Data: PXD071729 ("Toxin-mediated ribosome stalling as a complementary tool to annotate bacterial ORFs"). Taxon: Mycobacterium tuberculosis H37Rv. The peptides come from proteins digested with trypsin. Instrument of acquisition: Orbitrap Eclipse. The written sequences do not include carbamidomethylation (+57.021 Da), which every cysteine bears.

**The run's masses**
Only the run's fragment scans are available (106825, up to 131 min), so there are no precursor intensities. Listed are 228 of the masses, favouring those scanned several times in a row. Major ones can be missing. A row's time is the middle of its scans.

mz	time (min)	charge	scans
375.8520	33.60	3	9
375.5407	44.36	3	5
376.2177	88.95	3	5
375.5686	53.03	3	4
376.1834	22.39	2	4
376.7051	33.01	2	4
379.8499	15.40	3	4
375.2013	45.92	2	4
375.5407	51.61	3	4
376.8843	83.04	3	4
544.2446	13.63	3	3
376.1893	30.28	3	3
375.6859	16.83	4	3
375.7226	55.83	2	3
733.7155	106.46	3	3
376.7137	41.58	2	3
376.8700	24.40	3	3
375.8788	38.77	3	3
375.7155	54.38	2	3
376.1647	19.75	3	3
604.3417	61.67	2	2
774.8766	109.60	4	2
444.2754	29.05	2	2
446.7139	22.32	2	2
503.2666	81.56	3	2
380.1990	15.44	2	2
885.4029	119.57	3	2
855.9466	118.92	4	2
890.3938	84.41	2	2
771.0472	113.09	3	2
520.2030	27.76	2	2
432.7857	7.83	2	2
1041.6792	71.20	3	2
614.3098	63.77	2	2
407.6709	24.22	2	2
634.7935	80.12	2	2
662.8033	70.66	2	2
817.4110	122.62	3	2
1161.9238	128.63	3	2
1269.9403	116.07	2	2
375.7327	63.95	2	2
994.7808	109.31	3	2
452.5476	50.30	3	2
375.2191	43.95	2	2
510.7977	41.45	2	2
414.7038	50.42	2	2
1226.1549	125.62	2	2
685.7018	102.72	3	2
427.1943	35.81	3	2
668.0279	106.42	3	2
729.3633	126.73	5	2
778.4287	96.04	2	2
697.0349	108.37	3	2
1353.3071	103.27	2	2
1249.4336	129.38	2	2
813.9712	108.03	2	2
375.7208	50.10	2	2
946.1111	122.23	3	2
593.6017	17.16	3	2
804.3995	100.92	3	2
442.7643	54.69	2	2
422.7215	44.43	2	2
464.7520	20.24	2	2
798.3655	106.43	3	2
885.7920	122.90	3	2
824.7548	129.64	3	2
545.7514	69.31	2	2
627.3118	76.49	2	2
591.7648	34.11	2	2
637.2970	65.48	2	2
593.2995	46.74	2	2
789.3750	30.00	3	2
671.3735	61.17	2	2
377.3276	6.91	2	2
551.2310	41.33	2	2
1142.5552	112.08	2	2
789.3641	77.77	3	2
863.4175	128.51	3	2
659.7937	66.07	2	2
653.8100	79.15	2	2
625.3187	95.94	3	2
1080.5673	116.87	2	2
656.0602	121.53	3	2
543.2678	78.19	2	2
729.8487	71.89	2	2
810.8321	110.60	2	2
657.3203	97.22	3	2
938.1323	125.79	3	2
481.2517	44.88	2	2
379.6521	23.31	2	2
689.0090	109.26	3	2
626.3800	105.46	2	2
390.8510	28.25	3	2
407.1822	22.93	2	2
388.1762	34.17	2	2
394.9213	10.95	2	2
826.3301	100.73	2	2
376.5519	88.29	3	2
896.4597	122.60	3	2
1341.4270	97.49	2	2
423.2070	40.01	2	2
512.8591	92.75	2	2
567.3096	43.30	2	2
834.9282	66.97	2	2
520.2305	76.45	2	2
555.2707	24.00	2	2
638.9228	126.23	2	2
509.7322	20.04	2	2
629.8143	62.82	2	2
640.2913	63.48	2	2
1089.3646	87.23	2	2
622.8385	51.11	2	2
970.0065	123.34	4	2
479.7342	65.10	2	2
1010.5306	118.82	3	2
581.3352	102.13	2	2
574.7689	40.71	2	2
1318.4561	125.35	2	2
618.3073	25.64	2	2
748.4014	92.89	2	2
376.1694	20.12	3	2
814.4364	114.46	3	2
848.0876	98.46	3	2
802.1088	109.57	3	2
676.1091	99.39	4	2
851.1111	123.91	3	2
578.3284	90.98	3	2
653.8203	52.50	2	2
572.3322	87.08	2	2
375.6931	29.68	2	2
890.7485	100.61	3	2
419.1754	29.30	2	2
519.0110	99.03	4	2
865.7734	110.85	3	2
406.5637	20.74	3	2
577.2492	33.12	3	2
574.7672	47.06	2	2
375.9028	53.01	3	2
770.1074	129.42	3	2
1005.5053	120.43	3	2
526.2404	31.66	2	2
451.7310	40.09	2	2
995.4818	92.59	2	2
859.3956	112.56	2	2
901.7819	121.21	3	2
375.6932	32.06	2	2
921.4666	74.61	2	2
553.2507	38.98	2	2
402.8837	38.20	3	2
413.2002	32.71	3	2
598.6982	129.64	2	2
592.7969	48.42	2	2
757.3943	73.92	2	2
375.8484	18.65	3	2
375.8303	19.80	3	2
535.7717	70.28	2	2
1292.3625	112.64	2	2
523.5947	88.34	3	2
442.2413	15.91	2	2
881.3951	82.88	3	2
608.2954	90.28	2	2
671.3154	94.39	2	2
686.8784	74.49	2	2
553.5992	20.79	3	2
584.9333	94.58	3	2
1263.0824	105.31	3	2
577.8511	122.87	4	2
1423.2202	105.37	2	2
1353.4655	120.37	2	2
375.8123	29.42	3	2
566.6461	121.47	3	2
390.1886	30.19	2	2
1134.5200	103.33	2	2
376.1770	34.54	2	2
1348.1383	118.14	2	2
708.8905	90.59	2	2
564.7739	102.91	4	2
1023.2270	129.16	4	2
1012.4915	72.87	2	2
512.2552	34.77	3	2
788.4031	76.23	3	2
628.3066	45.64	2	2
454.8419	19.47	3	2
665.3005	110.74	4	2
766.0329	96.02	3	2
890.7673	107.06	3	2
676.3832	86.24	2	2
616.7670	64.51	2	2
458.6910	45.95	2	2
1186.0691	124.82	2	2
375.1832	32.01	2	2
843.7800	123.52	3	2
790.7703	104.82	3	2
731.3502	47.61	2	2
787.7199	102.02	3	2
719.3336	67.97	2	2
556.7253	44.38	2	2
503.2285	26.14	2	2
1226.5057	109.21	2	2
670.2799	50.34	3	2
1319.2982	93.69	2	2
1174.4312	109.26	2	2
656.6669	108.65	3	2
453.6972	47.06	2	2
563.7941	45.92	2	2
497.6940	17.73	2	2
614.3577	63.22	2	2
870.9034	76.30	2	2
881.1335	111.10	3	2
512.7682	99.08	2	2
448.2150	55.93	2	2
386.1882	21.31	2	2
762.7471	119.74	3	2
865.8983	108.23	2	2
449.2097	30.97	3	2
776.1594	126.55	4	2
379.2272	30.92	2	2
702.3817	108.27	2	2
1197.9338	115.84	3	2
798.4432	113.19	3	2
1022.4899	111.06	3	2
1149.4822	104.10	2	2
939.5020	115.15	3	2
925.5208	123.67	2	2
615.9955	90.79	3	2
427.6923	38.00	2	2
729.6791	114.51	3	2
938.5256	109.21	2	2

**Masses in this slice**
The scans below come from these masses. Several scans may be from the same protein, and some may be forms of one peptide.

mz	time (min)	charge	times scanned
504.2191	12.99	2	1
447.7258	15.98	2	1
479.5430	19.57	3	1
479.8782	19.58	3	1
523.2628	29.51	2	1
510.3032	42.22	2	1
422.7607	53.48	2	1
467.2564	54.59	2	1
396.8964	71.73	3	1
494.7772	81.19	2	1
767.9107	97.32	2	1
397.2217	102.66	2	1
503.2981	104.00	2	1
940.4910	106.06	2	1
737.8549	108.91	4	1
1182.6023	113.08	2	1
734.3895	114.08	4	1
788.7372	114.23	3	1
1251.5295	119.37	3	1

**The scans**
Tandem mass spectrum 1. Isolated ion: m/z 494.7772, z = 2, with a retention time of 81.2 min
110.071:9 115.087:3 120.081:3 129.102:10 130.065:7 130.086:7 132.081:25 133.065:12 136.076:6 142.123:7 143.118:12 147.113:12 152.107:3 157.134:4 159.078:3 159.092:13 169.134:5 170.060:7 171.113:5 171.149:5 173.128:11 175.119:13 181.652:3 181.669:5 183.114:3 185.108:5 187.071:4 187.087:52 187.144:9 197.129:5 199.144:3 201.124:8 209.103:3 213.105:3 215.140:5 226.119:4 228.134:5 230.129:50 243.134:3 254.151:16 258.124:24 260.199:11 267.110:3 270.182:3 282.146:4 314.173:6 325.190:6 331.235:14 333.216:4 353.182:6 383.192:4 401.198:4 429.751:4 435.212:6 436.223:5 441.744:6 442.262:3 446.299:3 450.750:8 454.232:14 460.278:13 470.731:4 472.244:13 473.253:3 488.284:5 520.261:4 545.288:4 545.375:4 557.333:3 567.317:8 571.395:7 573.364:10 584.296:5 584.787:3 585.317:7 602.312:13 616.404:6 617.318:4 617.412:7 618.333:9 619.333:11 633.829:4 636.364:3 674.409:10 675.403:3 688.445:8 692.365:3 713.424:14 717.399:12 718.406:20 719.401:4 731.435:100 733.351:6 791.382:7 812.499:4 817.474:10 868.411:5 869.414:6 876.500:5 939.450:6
Explained peaks: 147.11 [y1+], 260.20 [y2+], 331.24 [y3+], 460.28 [y4+], 573.36 [y5+], 674.41 [y6+], 731.44 [y7+], 258.12 [b2+], 129.10 [y1-H2O+], 130.09 [y1-NH3+], 442.26 [y4-H2O+], 713.42 [y7-H2O+], 450.75 [y8-NH3++], 230.13 [a2+], 314.17 [int. IEA], 159.09 [Imm-W]
Suggested sequence: AWGTIEALK, 0.99
From: Small ribosomal subunit protein bS1 (rpsA, P9WH43)
Probably mixed in: LTVGAVAHEGPMAAR, 3+, precursor 493.93. Ions: 175.12 [y1+], 215.14 [b2+], 545.29 [y5+], 602.31 [y6+], 868.41 [y8+], 939.45 [y9+]

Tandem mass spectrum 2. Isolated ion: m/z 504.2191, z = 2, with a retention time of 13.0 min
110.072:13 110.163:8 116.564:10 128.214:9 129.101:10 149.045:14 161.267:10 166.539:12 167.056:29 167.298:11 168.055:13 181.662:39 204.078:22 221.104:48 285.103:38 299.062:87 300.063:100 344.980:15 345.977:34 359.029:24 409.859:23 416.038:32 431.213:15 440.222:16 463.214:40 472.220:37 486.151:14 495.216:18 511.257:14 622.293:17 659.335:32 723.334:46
Explained peaks: 622.29 [y5+], 723.33 [y6+], 285.10 [b2+], 129.10 [y1-H2O+], 659.34 [y6-CH4SO+], 221.10 [b2-CH4SO+], 472.22 [precursor-CH4SO++], 495.22 [precursor-H2O++], 110.07 [Imm-H]
Suggested sequence: M(+15.99)HTAQM(+15.99)EK, 0.90
From: Small ribosomal subunit protein bS1 (rpsA, P9WH43)

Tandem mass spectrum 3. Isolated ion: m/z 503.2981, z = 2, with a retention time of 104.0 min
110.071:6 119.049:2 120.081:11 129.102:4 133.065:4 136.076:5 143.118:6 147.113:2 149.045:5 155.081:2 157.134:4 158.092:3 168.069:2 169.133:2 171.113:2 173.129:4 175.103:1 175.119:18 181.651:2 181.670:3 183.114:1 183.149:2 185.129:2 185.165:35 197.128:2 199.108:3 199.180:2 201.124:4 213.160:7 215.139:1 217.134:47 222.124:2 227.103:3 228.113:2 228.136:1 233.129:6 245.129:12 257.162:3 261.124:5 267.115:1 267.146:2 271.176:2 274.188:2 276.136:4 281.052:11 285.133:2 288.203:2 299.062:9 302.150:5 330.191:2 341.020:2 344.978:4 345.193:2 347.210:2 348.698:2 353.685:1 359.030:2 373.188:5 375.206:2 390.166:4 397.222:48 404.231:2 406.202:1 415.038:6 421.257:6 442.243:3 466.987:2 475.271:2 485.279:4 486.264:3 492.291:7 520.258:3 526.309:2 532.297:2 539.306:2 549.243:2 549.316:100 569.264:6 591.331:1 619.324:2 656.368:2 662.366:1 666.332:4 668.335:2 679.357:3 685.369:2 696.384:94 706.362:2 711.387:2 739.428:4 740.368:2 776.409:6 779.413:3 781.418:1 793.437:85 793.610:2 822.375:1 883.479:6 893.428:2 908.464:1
Explained peaks: 175.12 [y1+], 274.19 [y2+], 421.26 [y3+], 492.29 [y4+], 549.32 [y5+], 696.38 [y6+], 348.70 [y6++], 793.44 [y7+], 397.22 [y7++], 213.16 [b2+], 158.09 [y1-NH3+], 257.16 [y2-NH3+], 404.23 [y3-NH3+], 475.27 [y4-NH3+], 679.36 [y6-NH3+], 776.41 [y7-NH3+], 185.17 [a2+], 169.13 [int. VP-CO], 197.13 [int. VP], 217.13 [int. PF-CO], 245.13 [int. PF], 276.14 [int. FGA], 302.15 [int. PFG], 373.19 [int. PFGA], 375.21 [int. GAFV], 520.26 [int. PFGAF], 619.32 [int. PFGAFV], 120.08 [Imm-F]
Suggested sequence: LVPFGAFVR, 0.99
From: Small ribosomal subunit protein bS1 (rpsA, P9WH43)

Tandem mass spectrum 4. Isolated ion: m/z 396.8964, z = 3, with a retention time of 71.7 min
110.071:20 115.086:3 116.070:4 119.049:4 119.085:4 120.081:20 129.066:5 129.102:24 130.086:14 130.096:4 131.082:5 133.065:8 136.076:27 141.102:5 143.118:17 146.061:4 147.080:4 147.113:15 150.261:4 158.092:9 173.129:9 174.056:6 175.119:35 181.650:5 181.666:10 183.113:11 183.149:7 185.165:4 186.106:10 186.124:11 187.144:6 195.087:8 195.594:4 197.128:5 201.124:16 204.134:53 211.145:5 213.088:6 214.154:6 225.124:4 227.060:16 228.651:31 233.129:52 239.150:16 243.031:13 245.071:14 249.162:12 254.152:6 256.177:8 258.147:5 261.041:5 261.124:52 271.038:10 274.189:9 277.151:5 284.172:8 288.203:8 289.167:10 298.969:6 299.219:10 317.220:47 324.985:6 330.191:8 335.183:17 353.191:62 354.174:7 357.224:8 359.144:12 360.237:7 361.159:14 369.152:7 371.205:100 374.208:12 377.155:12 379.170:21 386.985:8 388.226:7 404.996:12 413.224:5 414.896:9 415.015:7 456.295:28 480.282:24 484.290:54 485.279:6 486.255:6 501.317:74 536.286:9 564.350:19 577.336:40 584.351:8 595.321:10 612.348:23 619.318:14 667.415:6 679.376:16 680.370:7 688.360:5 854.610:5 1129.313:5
Explained peaks: 147.11 [y1+], 204.13 [y2+], 317.22 [y3+], 480.28 [y4+], 577.34 [y5+], 256.18 [b2+], 371.21 [b3+], 186.11 [b3++], 484.29 [b4+], 612.35 [b5+], 129.10 [y1-H2O+], 130.09 [y1-NH3+], 186.12 [y2-H2O+], 239.15 [b2-NH3+], 120.08 [b2-NH3++], 353.19 [b3-H2O+], 354.17 [b3-NH3+], 595.32 [b5-NH3+], 456.30 [a4+], 584.35 [a5+], 374.21 [int. PYI], 136.08 [Imm-Y]
Suggested sequence: VRDLQPYIGK, 0.99
From: Small ribosomal subunit protein bS1 (rpsA, P9WH43)

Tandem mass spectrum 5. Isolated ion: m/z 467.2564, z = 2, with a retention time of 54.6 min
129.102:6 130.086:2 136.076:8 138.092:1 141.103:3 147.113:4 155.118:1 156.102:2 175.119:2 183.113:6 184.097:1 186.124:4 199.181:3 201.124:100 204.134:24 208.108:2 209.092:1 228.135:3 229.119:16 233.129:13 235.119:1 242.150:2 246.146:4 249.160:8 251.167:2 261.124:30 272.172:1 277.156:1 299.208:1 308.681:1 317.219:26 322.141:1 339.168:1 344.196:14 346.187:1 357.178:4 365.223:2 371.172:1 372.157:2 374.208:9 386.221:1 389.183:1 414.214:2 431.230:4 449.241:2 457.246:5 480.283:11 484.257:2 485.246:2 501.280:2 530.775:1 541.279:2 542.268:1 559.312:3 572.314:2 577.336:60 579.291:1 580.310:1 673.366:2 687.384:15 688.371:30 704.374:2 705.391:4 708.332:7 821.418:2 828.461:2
Compared with scan 4, this peptide measures about 255.17 Da lighter. The peaks in common include that scan's y1+, y2+, y3+, y4+ and y5+. Shifted by that mass: scan 4's b4+ to 229.12 (b2+ here), b5+ to 357.18 (b3+ here).
Explained peaks: 147.11 [y1+], 204.13 [y2+], 317.22 [y3+], 480.28 [y4+], 577.34 [y5+], 705.39 [y6+], 229.12 [b2+], 357.18 [b3+], 129.10 [y1-H2O+], 130.09 [y1-NH3+], 186.12 [y2-H2O+], 299.21 [y3-H2O+], 688.37 [y6-NH3+], 339.17 [b3-H2O+], 201.12 [a2+], 233.13 [int. PY-CO], 242.15 [int. LQ], 249.16 [int. YI-CO], 261.12 [int. PY], 277.16 [int. YI], 374.21 [int. PYI], 389.18 [int. QPY], 431.23 [int. PYIG], 136.08 [Imm-Y]
Suggested sequence: DLQPYIGK, 0.99
From: Small ribosomal subunit protein bS1 (rpsA, P9WH43)

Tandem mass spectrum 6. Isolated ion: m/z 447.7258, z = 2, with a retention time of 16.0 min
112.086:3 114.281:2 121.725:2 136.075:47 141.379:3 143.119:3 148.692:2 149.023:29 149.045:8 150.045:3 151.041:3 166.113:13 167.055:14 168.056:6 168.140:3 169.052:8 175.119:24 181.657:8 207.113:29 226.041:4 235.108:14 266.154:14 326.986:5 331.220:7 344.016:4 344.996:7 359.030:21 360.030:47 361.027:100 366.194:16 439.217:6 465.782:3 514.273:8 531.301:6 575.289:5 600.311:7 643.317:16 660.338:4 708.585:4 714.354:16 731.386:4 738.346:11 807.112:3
Explained peaks: 175.12 [y1+], 331.22 [y2+], 531.30 [y4+], 266.15 [y4++], 660.34 [y5+], 731.39 [y6+], 366.19 [y6++], 235.11 [b2+], 514.27 [y4-NH3+], 643.32 [y5-NH3+], 714.35 [y6-NH3+], 207.11 [a2+], 439.22 [precursor-NH3++], 112.09 [Imm-R-NH3], 136.08 [Imm-Y]
Suggested sequence: YAEAERR, 0.99
From: Small ribosomal subunit protein bS1 (rpsA, P9WH43)

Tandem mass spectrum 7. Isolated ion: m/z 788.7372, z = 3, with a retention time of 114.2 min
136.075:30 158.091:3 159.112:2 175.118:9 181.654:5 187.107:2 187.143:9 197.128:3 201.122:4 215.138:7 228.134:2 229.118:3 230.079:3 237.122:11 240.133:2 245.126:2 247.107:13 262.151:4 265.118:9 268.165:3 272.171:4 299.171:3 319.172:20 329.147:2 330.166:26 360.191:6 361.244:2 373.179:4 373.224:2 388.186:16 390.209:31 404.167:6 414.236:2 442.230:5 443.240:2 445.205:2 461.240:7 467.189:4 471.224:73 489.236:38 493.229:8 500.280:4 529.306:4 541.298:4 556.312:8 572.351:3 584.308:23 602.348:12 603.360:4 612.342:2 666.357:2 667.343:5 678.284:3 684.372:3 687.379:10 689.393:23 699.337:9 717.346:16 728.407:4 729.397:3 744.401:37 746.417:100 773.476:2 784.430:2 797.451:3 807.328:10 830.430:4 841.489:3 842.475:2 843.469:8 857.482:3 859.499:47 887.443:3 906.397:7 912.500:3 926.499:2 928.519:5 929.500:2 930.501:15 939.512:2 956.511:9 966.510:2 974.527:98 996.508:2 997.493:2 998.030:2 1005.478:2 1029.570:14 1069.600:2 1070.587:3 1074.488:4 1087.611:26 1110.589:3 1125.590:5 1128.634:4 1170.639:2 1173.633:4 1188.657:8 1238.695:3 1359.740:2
Explained peaks: 361.24 [y3+], 773.48 [y7+], 1173.63 [y11+], 1359.74 [y13+], 467.19 [b4+], 678.28 [b6+], 807.33 [b7+], 404.17 [b7++], 906.40 [b8+], 1074.49 [b10-H2O+]
Suggested sequence: HDVDPNEVVSVGDEVEALVLTK, 0.90
From: Small ribosomal subunit protein bS1 (rpsA, P9WH43)

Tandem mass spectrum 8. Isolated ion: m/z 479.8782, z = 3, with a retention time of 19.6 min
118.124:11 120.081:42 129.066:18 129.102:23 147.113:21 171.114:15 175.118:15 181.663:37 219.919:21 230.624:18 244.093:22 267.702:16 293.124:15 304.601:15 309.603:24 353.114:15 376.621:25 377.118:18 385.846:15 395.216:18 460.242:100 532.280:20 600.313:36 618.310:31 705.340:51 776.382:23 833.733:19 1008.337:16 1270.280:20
Explained peaks: 147.11 [y1+], 460.24 [y4+], 230.62 [y4++], 618.31 [y6+], 705.34 [y7+], 776.38 [y8+], 129.07 [b2+], 244.09 [b3+], 129.10 [y1-H2O+]
Suggested sequence: GADDQSSASSAPSEK at M+1, 0.99
From: Small ribosomal subunit protein bS1 (rpsA, P9WH43)

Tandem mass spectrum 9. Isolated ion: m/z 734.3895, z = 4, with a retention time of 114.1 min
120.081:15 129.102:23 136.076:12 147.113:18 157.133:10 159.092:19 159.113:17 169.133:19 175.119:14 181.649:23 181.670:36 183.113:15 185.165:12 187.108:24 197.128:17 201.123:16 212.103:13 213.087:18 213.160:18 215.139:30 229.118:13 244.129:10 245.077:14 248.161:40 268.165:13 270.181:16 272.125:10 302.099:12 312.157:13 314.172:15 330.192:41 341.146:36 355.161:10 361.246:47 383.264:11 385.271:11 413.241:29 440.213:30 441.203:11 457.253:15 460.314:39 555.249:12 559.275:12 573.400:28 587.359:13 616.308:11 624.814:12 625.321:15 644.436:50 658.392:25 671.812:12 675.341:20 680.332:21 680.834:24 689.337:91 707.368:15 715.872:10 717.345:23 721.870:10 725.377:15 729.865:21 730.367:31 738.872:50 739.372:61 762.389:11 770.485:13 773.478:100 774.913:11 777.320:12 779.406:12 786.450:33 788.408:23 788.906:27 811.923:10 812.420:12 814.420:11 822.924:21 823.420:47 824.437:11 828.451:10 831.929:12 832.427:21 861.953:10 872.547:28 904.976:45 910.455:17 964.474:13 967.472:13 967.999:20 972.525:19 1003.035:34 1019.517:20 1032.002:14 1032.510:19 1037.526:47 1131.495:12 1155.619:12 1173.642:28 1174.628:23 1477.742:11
Relative to scan 7, this peptide measures about 570.34 Da heavier. The peaks in common include that scan's y3+, y7+ and y11+. Shifted by that mass, divided by the ion's charge: scan 7's b4+ to 1037.53 (b9+ here), b7++ to 689.34 (b12++ here).
Explained peaks: 147.11 [y1+], 248.16 [y2+], 361.25 [y3+], 460.31 [y4+], 573.40 [y5+], 644.44 [y6+], 773.48 [y7+], 872.55 [y8+], 1173.64 [y11+], 1037.53 [b9+], 624.81 [b11++], 689.34 [b12++], 738.87 [b13++], 788.41 [b14++], 831.93 [b15++], 967.47 [b18++], 1032.00 [b19++], 129.10 [y1-H2O+], 1155.62 [y11-H2O+], 312.16 [b3-H2O+], 1019.52 [b9-H2O+], 616.31 [b11-NH3++], 680.33 [b12-H2O++], 729.87 [b13-H2O++], 779.41 [b14-H2O++], 822.92 [b15-H2O++], 215.14 [a2+], 159.11 [int. VS-CO], 183.11 [int. LS-H2O], 185.17 [int. LV-CO], 187.11 [int. VS], 201.12 [int. LS], 212.10 [int. PN], 213.09 [int. DP], 213.16 [int. LV], 229.12 [int. EV], 244.13 [int. SVG], 245.08 [int. DE], 272.13 [int. VGD], 302.10 [int. GDE], 314.17 [int. EAL], 341.15 [int. PNE], 413.24 [int. VEAL], 440.21 [int. PNEV], 625.32 [b11++ isotope], 680.83 [b12-H2O++ isotope], 730.37 [b13-H2O++ isotope], 739.37 [b13++ isotope], 788.91 [b14++ isotope], 832.43 [b15++ isotope], 1032.51 [b19++ isotope]
Suggested sequence: ELSIKHDVDPNEVVSVGDEVEALVLTK, 0.99
From: Small ribosomal subunit protein bS1 (rpsA, P9WH43)
Probably mixed in: FPGEMNTPEQTWQALLEGR, 3+, precursor 735.35. Ions: 175.12 [y1+], 658.39 [y6+], 777.32 [b7+], 786.45 [y7+], 972.53 [y8+]

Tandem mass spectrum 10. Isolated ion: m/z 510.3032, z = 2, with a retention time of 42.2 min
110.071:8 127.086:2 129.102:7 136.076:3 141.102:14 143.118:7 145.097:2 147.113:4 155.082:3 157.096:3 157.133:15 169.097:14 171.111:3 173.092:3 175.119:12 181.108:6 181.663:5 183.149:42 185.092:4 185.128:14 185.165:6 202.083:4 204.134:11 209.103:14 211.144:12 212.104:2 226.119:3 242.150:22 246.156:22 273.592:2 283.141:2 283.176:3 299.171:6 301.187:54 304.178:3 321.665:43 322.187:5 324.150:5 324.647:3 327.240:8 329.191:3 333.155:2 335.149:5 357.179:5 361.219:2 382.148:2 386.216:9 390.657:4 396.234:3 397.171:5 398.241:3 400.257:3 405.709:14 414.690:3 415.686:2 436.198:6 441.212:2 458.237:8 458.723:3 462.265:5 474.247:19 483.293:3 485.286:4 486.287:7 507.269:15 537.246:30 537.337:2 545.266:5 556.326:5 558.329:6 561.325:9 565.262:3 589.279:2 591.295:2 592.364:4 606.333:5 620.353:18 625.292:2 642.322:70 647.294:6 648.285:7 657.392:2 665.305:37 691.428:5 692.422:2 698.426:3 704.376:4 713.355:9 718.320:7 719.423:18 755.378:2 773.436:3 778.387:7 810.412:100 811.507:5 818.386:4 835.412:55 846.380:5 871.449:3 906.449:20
Explained peaks: 147.11 [y1+], 204.13 [y2+], 301.19 [y3+], 400.26 [y4+], 698.43 [y7+], 811.51 [y8+], 209.10 [b2+], 322.19 [b3+], 507.27 [b5+], 620.35 [b6+], 719.42 [b7+], 129.10 [y1-H2O+], 283.18 [y3-H2O+], 304.18 [b3-H2O+], 181.11 [a2+], 691.43 [a7+], 110.07 [Imm-H]
Suggested sequence: HAIGQIVPGK, 0.99
From: Small ribosomal subunit protein bS1 (rpsA, P9WH43)

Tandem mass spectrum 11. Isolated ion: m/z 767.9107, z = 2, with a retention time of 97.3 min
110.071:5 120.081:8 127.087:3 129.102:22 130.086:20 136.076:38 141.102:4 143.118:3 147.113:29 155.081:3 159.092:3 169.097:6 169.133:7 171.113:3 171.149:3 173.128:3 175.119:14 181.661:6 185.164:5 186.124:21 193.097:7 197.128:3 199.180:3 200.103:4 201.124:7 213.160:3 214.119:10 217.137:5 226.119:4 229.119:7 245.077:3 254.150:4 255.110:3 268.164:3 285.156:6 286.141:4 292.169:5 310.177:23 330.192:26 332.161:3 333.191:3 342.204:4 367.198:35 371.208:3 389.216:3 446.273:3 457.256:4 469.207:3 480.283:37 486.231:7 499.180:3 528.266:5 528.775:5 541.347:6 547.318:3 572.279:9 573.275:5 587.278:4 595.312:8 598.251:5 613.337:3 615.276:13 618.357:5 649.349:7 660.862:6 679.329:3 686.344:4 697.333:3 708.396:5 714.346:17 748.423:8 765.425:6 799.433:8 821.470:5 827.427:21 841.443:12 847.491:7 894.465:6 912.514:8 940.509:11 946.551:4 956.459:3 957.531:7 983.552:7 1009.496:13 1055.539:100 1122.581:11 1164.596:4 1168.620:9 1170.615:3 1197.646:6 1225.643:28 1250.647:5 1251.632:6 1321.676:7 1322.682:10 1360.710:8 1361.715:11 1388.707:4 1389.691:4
Explained peaks: 147.11 [y1+], 310.18 [y2+], 367.20 [y3+], 480.28 [y4+], 595.31 [y5+], 708.40 [y6+], 821.47 [y7+], 660.86 [y11++], 371.21 [b3+], 486.23 [b4+], 615.28 [b5+], 714.35 [b6+], 827.43 [b7+], 940.51 [b8+], 1055.54 [b9+], 1168.62 [b10+], 1225.64 [b11+], 1388.71 [b12+], 129.10 [y1-H2O+], 130.09 [y1-NH3+], 292.17 [y2-H2O+], 469.21 [b4-NH3+], 598.25 [b5-NH3+], 686.34 [b12-NH3++], 587.28 [a5+], 799.43 [a7+], 912.51 [a8+], 1197.65 [a11+], 1360.71 [a12+], 143.12 [int. IG-CO], 171.11 [int. IG], 185.16 [int. VL-CO], 201.12 [int. EV-CO], 213.16 [int. VL], 229.12 [int. EV], 245.08 [int. DE], 286.14 [int. DIG], 342.20 [int. EVL], 136.08 [Imm-Y], 1361.72 [a12+ isotope]
Suggested sequence: VDRDEVLLDIGYK, 0.99
From: Small ribosomal subunit protein bS1 (rpsA, P9WH43)

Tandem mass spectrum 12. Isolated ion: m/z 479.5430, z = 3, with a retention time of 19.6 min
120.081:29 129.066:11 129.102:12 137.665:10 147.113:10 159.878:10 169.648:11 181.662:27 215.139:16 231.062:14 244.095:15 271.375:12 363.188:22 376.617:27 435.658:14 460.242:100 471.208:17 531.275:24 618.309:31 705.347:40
Explained peaks: 147.11 [y1+], 363.19 [y3+], 460.24 [y4+], 531.28 [y5+], 618.31 [y6+], 705.35 [y7+], 129.07 [b2+], 244.10 [b3+], 129.10 [y1-H2O+], 231.06 [int. DD]
Suggested sequence: GADDQSSASSAPSEK, 0.99
From: Small ribosomal subunit protein bS1 (rpsA, P9WH43)

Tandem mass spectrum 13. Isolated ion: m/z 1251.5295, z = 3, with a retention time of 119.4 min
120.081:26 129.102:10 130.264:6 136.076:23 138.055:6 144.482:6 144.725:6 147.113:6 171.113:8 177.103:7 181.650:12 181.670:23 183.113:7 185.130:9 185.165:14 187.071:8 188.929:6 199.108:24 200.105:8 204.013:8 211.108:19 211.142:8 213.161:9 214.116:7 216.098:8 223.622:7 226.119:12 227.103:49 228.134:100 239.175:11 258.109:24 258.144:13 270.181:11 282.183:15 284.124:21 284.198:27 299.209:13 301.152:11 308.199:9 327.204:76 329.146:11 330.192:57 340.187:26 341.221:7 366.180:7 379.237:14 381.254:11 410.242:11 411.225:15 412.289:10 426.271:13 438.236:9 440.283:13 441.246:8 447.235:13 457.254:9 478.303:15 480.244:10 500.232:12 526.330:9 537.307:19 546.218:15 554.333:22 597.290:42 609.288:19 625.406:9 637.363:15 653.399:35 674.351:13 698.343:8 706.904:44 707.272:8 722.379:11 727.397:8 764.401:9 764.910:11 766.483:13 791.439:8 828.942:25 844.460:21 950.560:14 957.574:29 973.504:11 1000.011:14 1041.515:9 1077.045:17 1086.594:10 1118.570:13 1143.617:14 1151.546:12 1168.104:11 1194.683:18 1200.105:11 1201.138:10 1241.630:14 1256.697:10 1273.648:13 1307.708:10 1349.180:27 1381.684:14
Explained peaks: 147.11 [y1+], 480.24 [y4+], 609.29 [y5+], 722.38 [y6+], 1151.55 [y9+], 129.10 [y1-H2O+], 258.14 [y2-H2O+], 120.08 [Imm-F], 136.08 [Imm-Y]
Suggested sequence: YGMADSYDEQGNYIFPEGFDAETNEWLEGFEK at M+1, 0.60; else other, 0.40
From: Small ribosomal subunit protein bS1 (rpsA, P9WH43), if the peptide is right

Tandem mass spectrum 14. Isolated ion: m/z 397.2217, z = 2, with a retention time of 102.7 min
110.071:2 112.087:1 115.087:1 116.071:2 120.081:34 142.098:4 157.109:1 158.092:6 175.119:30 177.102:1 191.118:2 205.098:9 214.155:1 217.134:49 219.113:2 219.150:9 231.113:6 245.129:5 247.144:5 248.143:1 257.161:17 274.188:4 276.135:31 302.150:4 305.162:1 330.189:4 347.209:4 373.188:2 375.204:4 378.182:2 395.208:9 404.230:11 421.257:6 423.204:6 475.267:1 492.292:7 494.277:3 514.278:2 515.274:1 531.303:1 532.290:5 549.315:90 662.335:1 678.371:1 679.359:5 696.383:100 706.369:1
Against scan 3, the neutral mass is about 212.15 Da lighter. Shared peaks include that scan's y1+, y2+, y3+, y4+, y5+ and y6+.
Explained peaks: 175.12 [y1+], 274.19 [y2+], 421.26 [y3+], 492.29 [y4+], 549.32 [y5+], 696.38 [y6+], 245.13 [b2+], 302.15 [b3+], 373.19 [b4+], 157.11 [y1-H2O+], 158.09 [y1-NH3+], 257.16 [y2-NH3+], 404.23 [y3-NH3+], 475.27 [y4-NH3+], 532.29 [y5-NH3+], 679.36 [y6-NH3+], 217.13 [a2+], 177.10 [int. FG-CO], 191.12 [int. AF-CO], 205.10 [int. FG], 219.11 [int. AF], 219.15 [int. FV-CO], 247.14 [int. FV], 276.14 [int. FGA], 375.20 [int. GAFV], 423.20 [int. FGAF], 112.09 [Imm-R-NH3], 120.08 [Imm-F]
Suggested sequence: PFGAFVR, 0.99
From: Small ribosomal subunit protein bS1 (rpsA, P9WH43)

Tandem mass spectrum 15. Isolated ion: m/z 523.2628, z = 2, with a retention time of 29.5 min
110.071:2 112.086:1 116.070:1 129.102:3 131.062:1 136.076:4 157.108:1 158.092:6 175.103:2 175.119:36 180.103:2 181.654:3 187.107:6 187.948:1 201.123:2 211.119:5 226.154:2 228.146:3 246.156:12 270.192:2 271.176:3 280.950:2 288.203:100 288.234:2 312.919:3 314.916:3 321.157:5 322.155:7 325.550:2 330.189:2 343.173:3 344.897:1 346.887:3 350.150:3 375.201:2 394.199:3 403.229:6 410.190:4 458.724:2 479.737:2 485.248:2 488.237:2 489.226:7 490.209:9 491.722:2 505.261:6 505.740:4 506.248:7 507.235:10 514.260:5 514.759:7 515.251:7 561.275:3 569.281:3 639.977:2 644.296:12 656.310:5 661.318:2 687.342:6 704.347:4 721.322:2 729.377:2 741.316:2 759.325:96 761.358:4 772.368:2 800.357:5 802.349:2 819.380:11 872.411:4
Explained peaks: 175.12 [y1+], 246.16 [y2+], 375.20 [y3+], 561.28 [y4+], 761.36 [y6+], 485.25 [b4+], 800.36 [b6+], 157.11 [y1-H2O+], 158.09 [y1-NH3+], 514.26 [precursor-H2O++], 514.76 [precursor-NH3++], 112.09 [Imm-R-NH3]
Suggested sequence: QRAEWEAR, 0.99
From: Small ribosomal subunit protein bS1 (rpsA, P9WH43)
Probably mixed in: ARDSVDDIR, 2+, precursor 523.77. Ions: 228.15 [b2+], 288.20 [y2+], 343.17 [b3+], 403.23 [y3+], 644.30 [b6+], 759.33 [b7+], 819.38 [y7+], 872.41 [b8+]

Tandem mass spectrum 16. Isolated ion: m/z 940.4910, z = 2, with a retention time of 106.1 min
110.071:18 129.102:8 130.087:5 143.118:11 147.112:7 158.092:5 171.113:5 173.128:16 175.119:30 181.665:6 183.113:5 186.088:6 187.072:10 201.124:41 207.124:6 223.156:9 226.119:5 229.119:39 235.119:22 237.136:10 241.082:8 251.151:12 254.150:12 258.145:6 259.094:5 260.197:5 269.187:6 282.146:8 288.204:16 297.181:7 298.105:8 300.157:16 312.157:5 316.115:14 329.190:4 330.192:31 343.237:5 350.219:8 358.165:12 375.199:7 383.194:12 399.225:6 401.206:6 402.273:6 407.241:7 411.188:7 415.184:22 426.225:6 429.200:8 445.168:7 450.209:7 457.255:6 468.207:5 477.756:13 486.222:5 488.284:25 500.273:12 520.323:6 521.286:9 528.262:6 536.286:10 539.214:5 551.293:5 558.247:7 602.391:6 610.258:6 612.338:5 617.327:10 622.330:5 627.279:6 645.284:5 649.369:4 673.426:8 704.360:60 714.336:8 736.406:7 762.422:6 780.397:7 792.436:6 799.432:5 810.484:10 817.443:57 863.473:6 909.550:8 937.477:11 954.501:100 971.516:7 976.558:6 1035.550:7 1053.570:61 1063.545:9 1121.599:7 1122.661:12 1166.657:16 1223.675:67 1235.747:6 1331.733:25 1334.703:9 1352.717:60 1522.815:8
Explained peaks: 175.12 [y1+], 375.20 [y3+], 488.28 [y4+], 617.33 [y5+], 704.36 [y6+], 817.44 [y7+], 954.50 [y8+], 477.76 [y8++], 1053.57 [y9+], 1166.66 [y10+], 1223.68 [y11+], 612.34 [y11++], 1352.72 [y12+], 1522.82 [y14+], 229.12 [b2+], 358.17 [b3+], 415.18 [b4+], 528.26 [b5+], 714.34 [b7+], 1063.55 [b10+], 158.09 [y1-NH3+], 799.43 [y7-H2O+], 937.48 [y8-NH3+], 1035.55 [y9-H2O+], 1334.70 [y12-H2O+], 201.12 [a2+], 500.27 [a5+], 143.12 [int. GI-CO], 171.11 [int. GI], 187.07 [int. EG], 223.16 [int. HI-CO], 237.14 [int. VH], 241.08 [int. EE-H2O], 251.15 [int. HI], 259.09 [int. EE], 282.15 [int. EGI-H2O], 298.11 [int. EEG-H2O], 300.16 [int. EGI], 316.12 [int. EEG], 350.22 [int. LVH], 399.23 [int. EGLV], 401.21 [int. SELA], 407.24 [int. GLVH], 429.20 [int. EEGI], 110.07 [Imm-H]
Suggested sequence: VEEGIEGLVHISELAER, 0.99
From: Small ribosomal subunit protein bS1 (rpsA, P9WH43)
Probably mixed in: SLGSDNAINVVHATVAALK, 2+, precursor 940.52. Ions: 147.11 [y1+], 258.15 [b3+], 260.20 [y2+], 402.27 [y4+], 602.39 [y6+], 645.28 [b7+], 673.43 [y7+], 810.48 [y8+], 909.55 [y9+], 1122.66 [y11+], 1235.75 [y12+]

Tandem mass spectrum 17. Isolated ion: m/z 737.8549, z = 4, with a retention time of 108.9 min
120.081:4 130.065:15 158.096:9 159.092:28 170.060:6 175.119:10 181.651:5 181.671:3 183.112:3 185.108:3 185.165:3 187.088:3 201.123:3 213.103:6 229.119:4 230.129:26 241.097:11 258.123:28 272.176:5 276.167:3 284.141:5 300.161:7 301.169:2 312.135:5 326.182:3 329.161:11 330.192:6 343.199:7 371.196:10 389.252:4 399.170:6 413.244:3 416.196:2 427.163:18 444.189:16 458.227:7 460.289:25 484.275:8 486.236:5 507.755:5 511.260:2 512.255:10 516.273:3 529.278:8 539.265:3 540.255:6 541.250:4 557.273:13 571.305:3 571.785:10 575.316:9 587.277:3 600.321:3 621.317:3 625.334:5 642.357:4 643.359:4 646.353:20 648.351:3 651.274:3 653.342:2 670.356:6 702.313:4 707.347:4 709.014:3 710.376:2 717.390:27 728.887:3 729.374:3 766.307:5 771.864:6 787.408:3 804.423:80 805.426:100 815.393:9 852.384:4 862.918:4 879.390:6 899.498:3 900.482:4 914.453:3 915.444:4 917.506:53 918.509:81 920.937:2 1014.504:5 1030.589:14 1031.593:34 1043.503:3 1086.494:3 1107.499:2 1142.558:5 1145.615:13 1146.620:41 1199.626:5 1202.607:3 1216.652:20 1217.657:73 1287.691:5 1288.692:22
Explained peaks: 175.12 [y1+], 651.27 [y5+], 766.31 [y6+], 879.39 [y7+], 1107.50 [y9+], 915.44 [b8+], 458.23 [b8++], 1014.50 [b9+], 507.76 [b9++], 1142.56 [b10+], 571.79 [b10++], 621.32 [b11++], 707.35 [b13++], 771.86 [b14++], 587.28 [y5-CH4SO+], 815.39 [y7-CH4SO+], 1043.50 [y9-CH4SO+], 862.92 [b16-H2O++]
Suggested sequence: HIDHPSEVVQVGDEVTVEVLDVDM(+15.99)DR, 0.90
From: Small ribosomal subunit protein bS1 (rpsA, P9WH43)
Probably mixed in: WAADLLSAADALTR, 2+, precursor 737.39. Ions: 258.12 [b2+], 276.17 [y2+], 329.16 [b3+], 389.25 [y3+], 444.19 [b4+], 460.29 [y4+], 557.27 [b5+], 575.32 [y5+], 646.35 [y6+], 670.36 [b6+], 717.39 [y7+], 804.42 [y8+], 917.51 [y9+], 1030.59 [y10+], 1145.62 [y11+], 1216.65 [y12+], 1287.69 [y13+]

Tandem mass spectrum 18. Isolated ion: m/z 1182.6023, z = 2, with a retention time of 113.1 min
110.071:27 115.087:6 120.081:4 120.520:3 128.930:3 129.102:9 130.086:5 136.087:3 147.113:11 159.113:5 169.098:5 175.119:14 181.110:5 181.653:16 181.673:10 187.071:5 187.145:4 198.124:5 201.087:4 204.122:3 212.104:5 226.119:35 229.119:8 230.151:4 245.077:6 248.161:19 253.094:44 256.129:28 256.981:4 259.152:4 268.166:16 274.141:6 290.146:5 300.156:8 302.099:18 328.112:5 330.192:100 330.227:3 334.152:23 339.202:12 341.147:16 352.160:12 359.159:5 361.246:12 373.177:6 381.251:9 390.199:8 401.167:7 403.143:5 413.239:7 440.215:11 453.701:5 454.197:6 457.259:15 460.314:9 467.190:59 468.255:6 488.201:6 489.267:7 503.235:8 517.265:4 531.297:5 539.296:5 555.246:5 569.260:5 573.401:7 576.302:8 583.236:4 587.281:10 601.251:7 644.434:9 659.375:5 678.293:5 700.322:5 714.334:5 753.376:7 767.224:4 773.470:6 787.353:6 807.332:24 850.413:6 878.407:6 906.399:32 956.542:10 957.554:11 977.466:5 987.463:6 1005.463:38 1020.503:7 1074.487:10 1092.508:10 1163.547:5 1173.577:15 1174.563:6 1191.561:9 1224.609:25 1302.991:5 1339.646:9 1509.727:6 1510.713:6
Same neutral mass as scan 7, at another charge. The peaks in common include scan 7's b4+, b6+, b7+, b8+, y3+ and y7+.
Explained peaks: 147.11 [y1+], 248.16 [y2+], 361.25 [y3+], 460.31 [y4+], 573.40 [y5+], 644.43 [y6+], 773.47 [y7+], 253.09 [b2+], 352.16 [b3+], 467.19 [b4+], 678.29 [b6+], 807.33 [b7+], 906.40 [b8+], 1005.46 [b9+], 1092.51 [b10+], 1191.56 [b11+], 129.10 [y1-H2O+], 130.09 [y1-NH3+], 230.15 [y2-H2O+], 334.15 [b3-H2O+], 987.46 [b9-H2O+], 1074.49 [b10-H2O+], 587.28 [b11-H2O++], 787.35 [b15-H2O++], 878.41 [a8+], 977.47 [a9+], 300.16 [int. VEA], 302.10 [int. GDE], 341.15 [int. PNE], 359.16 [int. SVGD], 401.17 [int. VGDE], 413.24 [int. VEAL], 440.22 [int. PNEV], 110.07 [Imm-H]
Suggested sequence: HDVDPNEVVSVGDEVEALVLTK, 0.99
From: Small ribosomal subunit protein bS1 (rpsA, P9WH43)

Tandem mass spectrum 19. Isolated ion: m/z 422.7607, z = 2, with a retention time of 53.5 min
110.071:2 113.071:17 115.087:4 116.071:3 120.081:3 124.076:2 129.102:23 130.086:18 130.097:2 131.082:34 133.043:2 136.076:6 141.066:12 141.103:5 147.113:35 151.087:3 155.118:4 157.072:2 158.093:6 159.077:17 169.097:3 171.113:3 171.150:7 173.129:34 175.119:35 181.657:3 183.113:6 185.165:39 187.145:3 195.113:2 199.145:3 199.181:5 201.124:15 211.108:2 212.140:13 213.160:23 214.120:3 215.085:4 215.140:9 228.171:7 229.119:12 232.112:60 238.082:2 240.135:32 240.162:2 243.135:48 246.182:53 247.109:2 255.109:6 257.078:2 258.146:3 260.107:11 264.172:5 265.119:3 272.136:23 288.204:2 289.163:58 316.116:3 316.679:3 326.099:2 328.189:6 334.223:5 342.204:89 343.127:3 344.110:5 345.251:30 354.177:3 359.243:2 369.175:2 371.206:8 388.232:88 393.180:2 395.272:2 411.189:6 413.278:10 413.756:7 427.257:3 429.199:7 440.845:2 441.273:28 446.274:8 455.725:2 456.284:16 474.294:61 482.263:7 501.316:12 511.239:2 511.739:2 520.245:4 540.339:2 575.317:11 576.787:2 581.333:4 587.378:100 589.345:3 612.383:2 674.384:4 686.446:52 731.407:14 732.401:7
Explained peaks: 147.11 [y1+], 246.18 [y2+], 345.25 [y3+], 474.29 [y4+], 587.38 [y5+], 686.45 [y6+], 159.08 [b2+], 258.15 [b3+], 129.10 [y1-H2O+], 130.09 [y1-NH3+], 228.17 [y2-H2O+], 456.28 [y4-H2O+], 141.07 [b2-H2O+], 240.14 [b3-H2O+], 482.26 [b5-H2O+], 581.33 [b6-H2O+], 131.08 [a2+], 413.76 [precursor-H2O++], 328.19 [int. EVV], 342.20 [int. VIE], 441.27 [int. VIEV]
Suggested sequence: GTVIEVVK, 0.99
From: Small ribosomal subunit protein bS1 (rpsA, P9WH43)

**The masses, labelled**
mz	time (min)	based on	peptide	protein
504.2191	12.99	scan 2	M(+15.99)HTAQM(+15.99)EK	rpsA
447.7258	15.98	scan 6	YAEAERR	rpsA
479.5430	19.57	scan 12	GADDQSSASSAPSEK	rpsA
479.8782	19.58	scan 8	GADDQSSASSAPSEK at M+1	rpsA
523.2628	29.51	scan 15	QRAEWEAR	rpsA
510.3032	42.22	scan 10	HAIGQIVPGK	rpsA
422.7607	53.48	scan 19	GTVIEVVK	rpsA
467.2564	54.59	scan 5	DLQPYIGK	rpsA
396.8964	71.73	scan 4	VRDLQPYIGK	rpsA
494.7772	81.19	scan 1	AWGTIEALK	rpsA
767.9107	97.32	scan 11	VDRDEVLLDIGYK	rpsA
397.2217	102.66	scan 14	PFGAFVR	rpsA
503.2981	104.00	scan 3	LVPFGAFVR	rpsA
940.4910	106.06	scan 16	VEEGIEGLVHISELAER	rpsA
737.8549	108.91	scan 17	HIDHPSEVVQVGDEVTVEVLDVDM(+15.99)DR	rpsA
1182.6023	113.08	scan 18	HDVDPNEVVSVGDEVEALVLTK	rpsA
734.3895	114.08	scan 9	ELSIKHDVDPNEVVSVGDEVEALVLTK	rpsA
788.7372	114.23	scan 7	HDVDPNEVVSVGDEVEALVLTK	rpsA
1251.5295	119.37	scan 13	YGMADSYDEQGNYIFPEGFDAETNEWLEGFEK at M+1 (uncertain)	rpsA, if the peptide is right

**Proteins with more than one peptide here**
- Scans 1, 2, 3, 4, 5, 6, 7, 8, 9, 10, 11, 12, 14, 15, 16, 17, 18 and 19: 16 peptides of Small ribosomal subunit protein bS1 (rpsA, P9WH43). These scans cover residues 46-58, 67-93, 112-120, 128-135, 158-167, 244-269, 291-300, 304-329, 410-424, 427-434 and 444-458 of its 481 residues. Scan 13 may belong here too.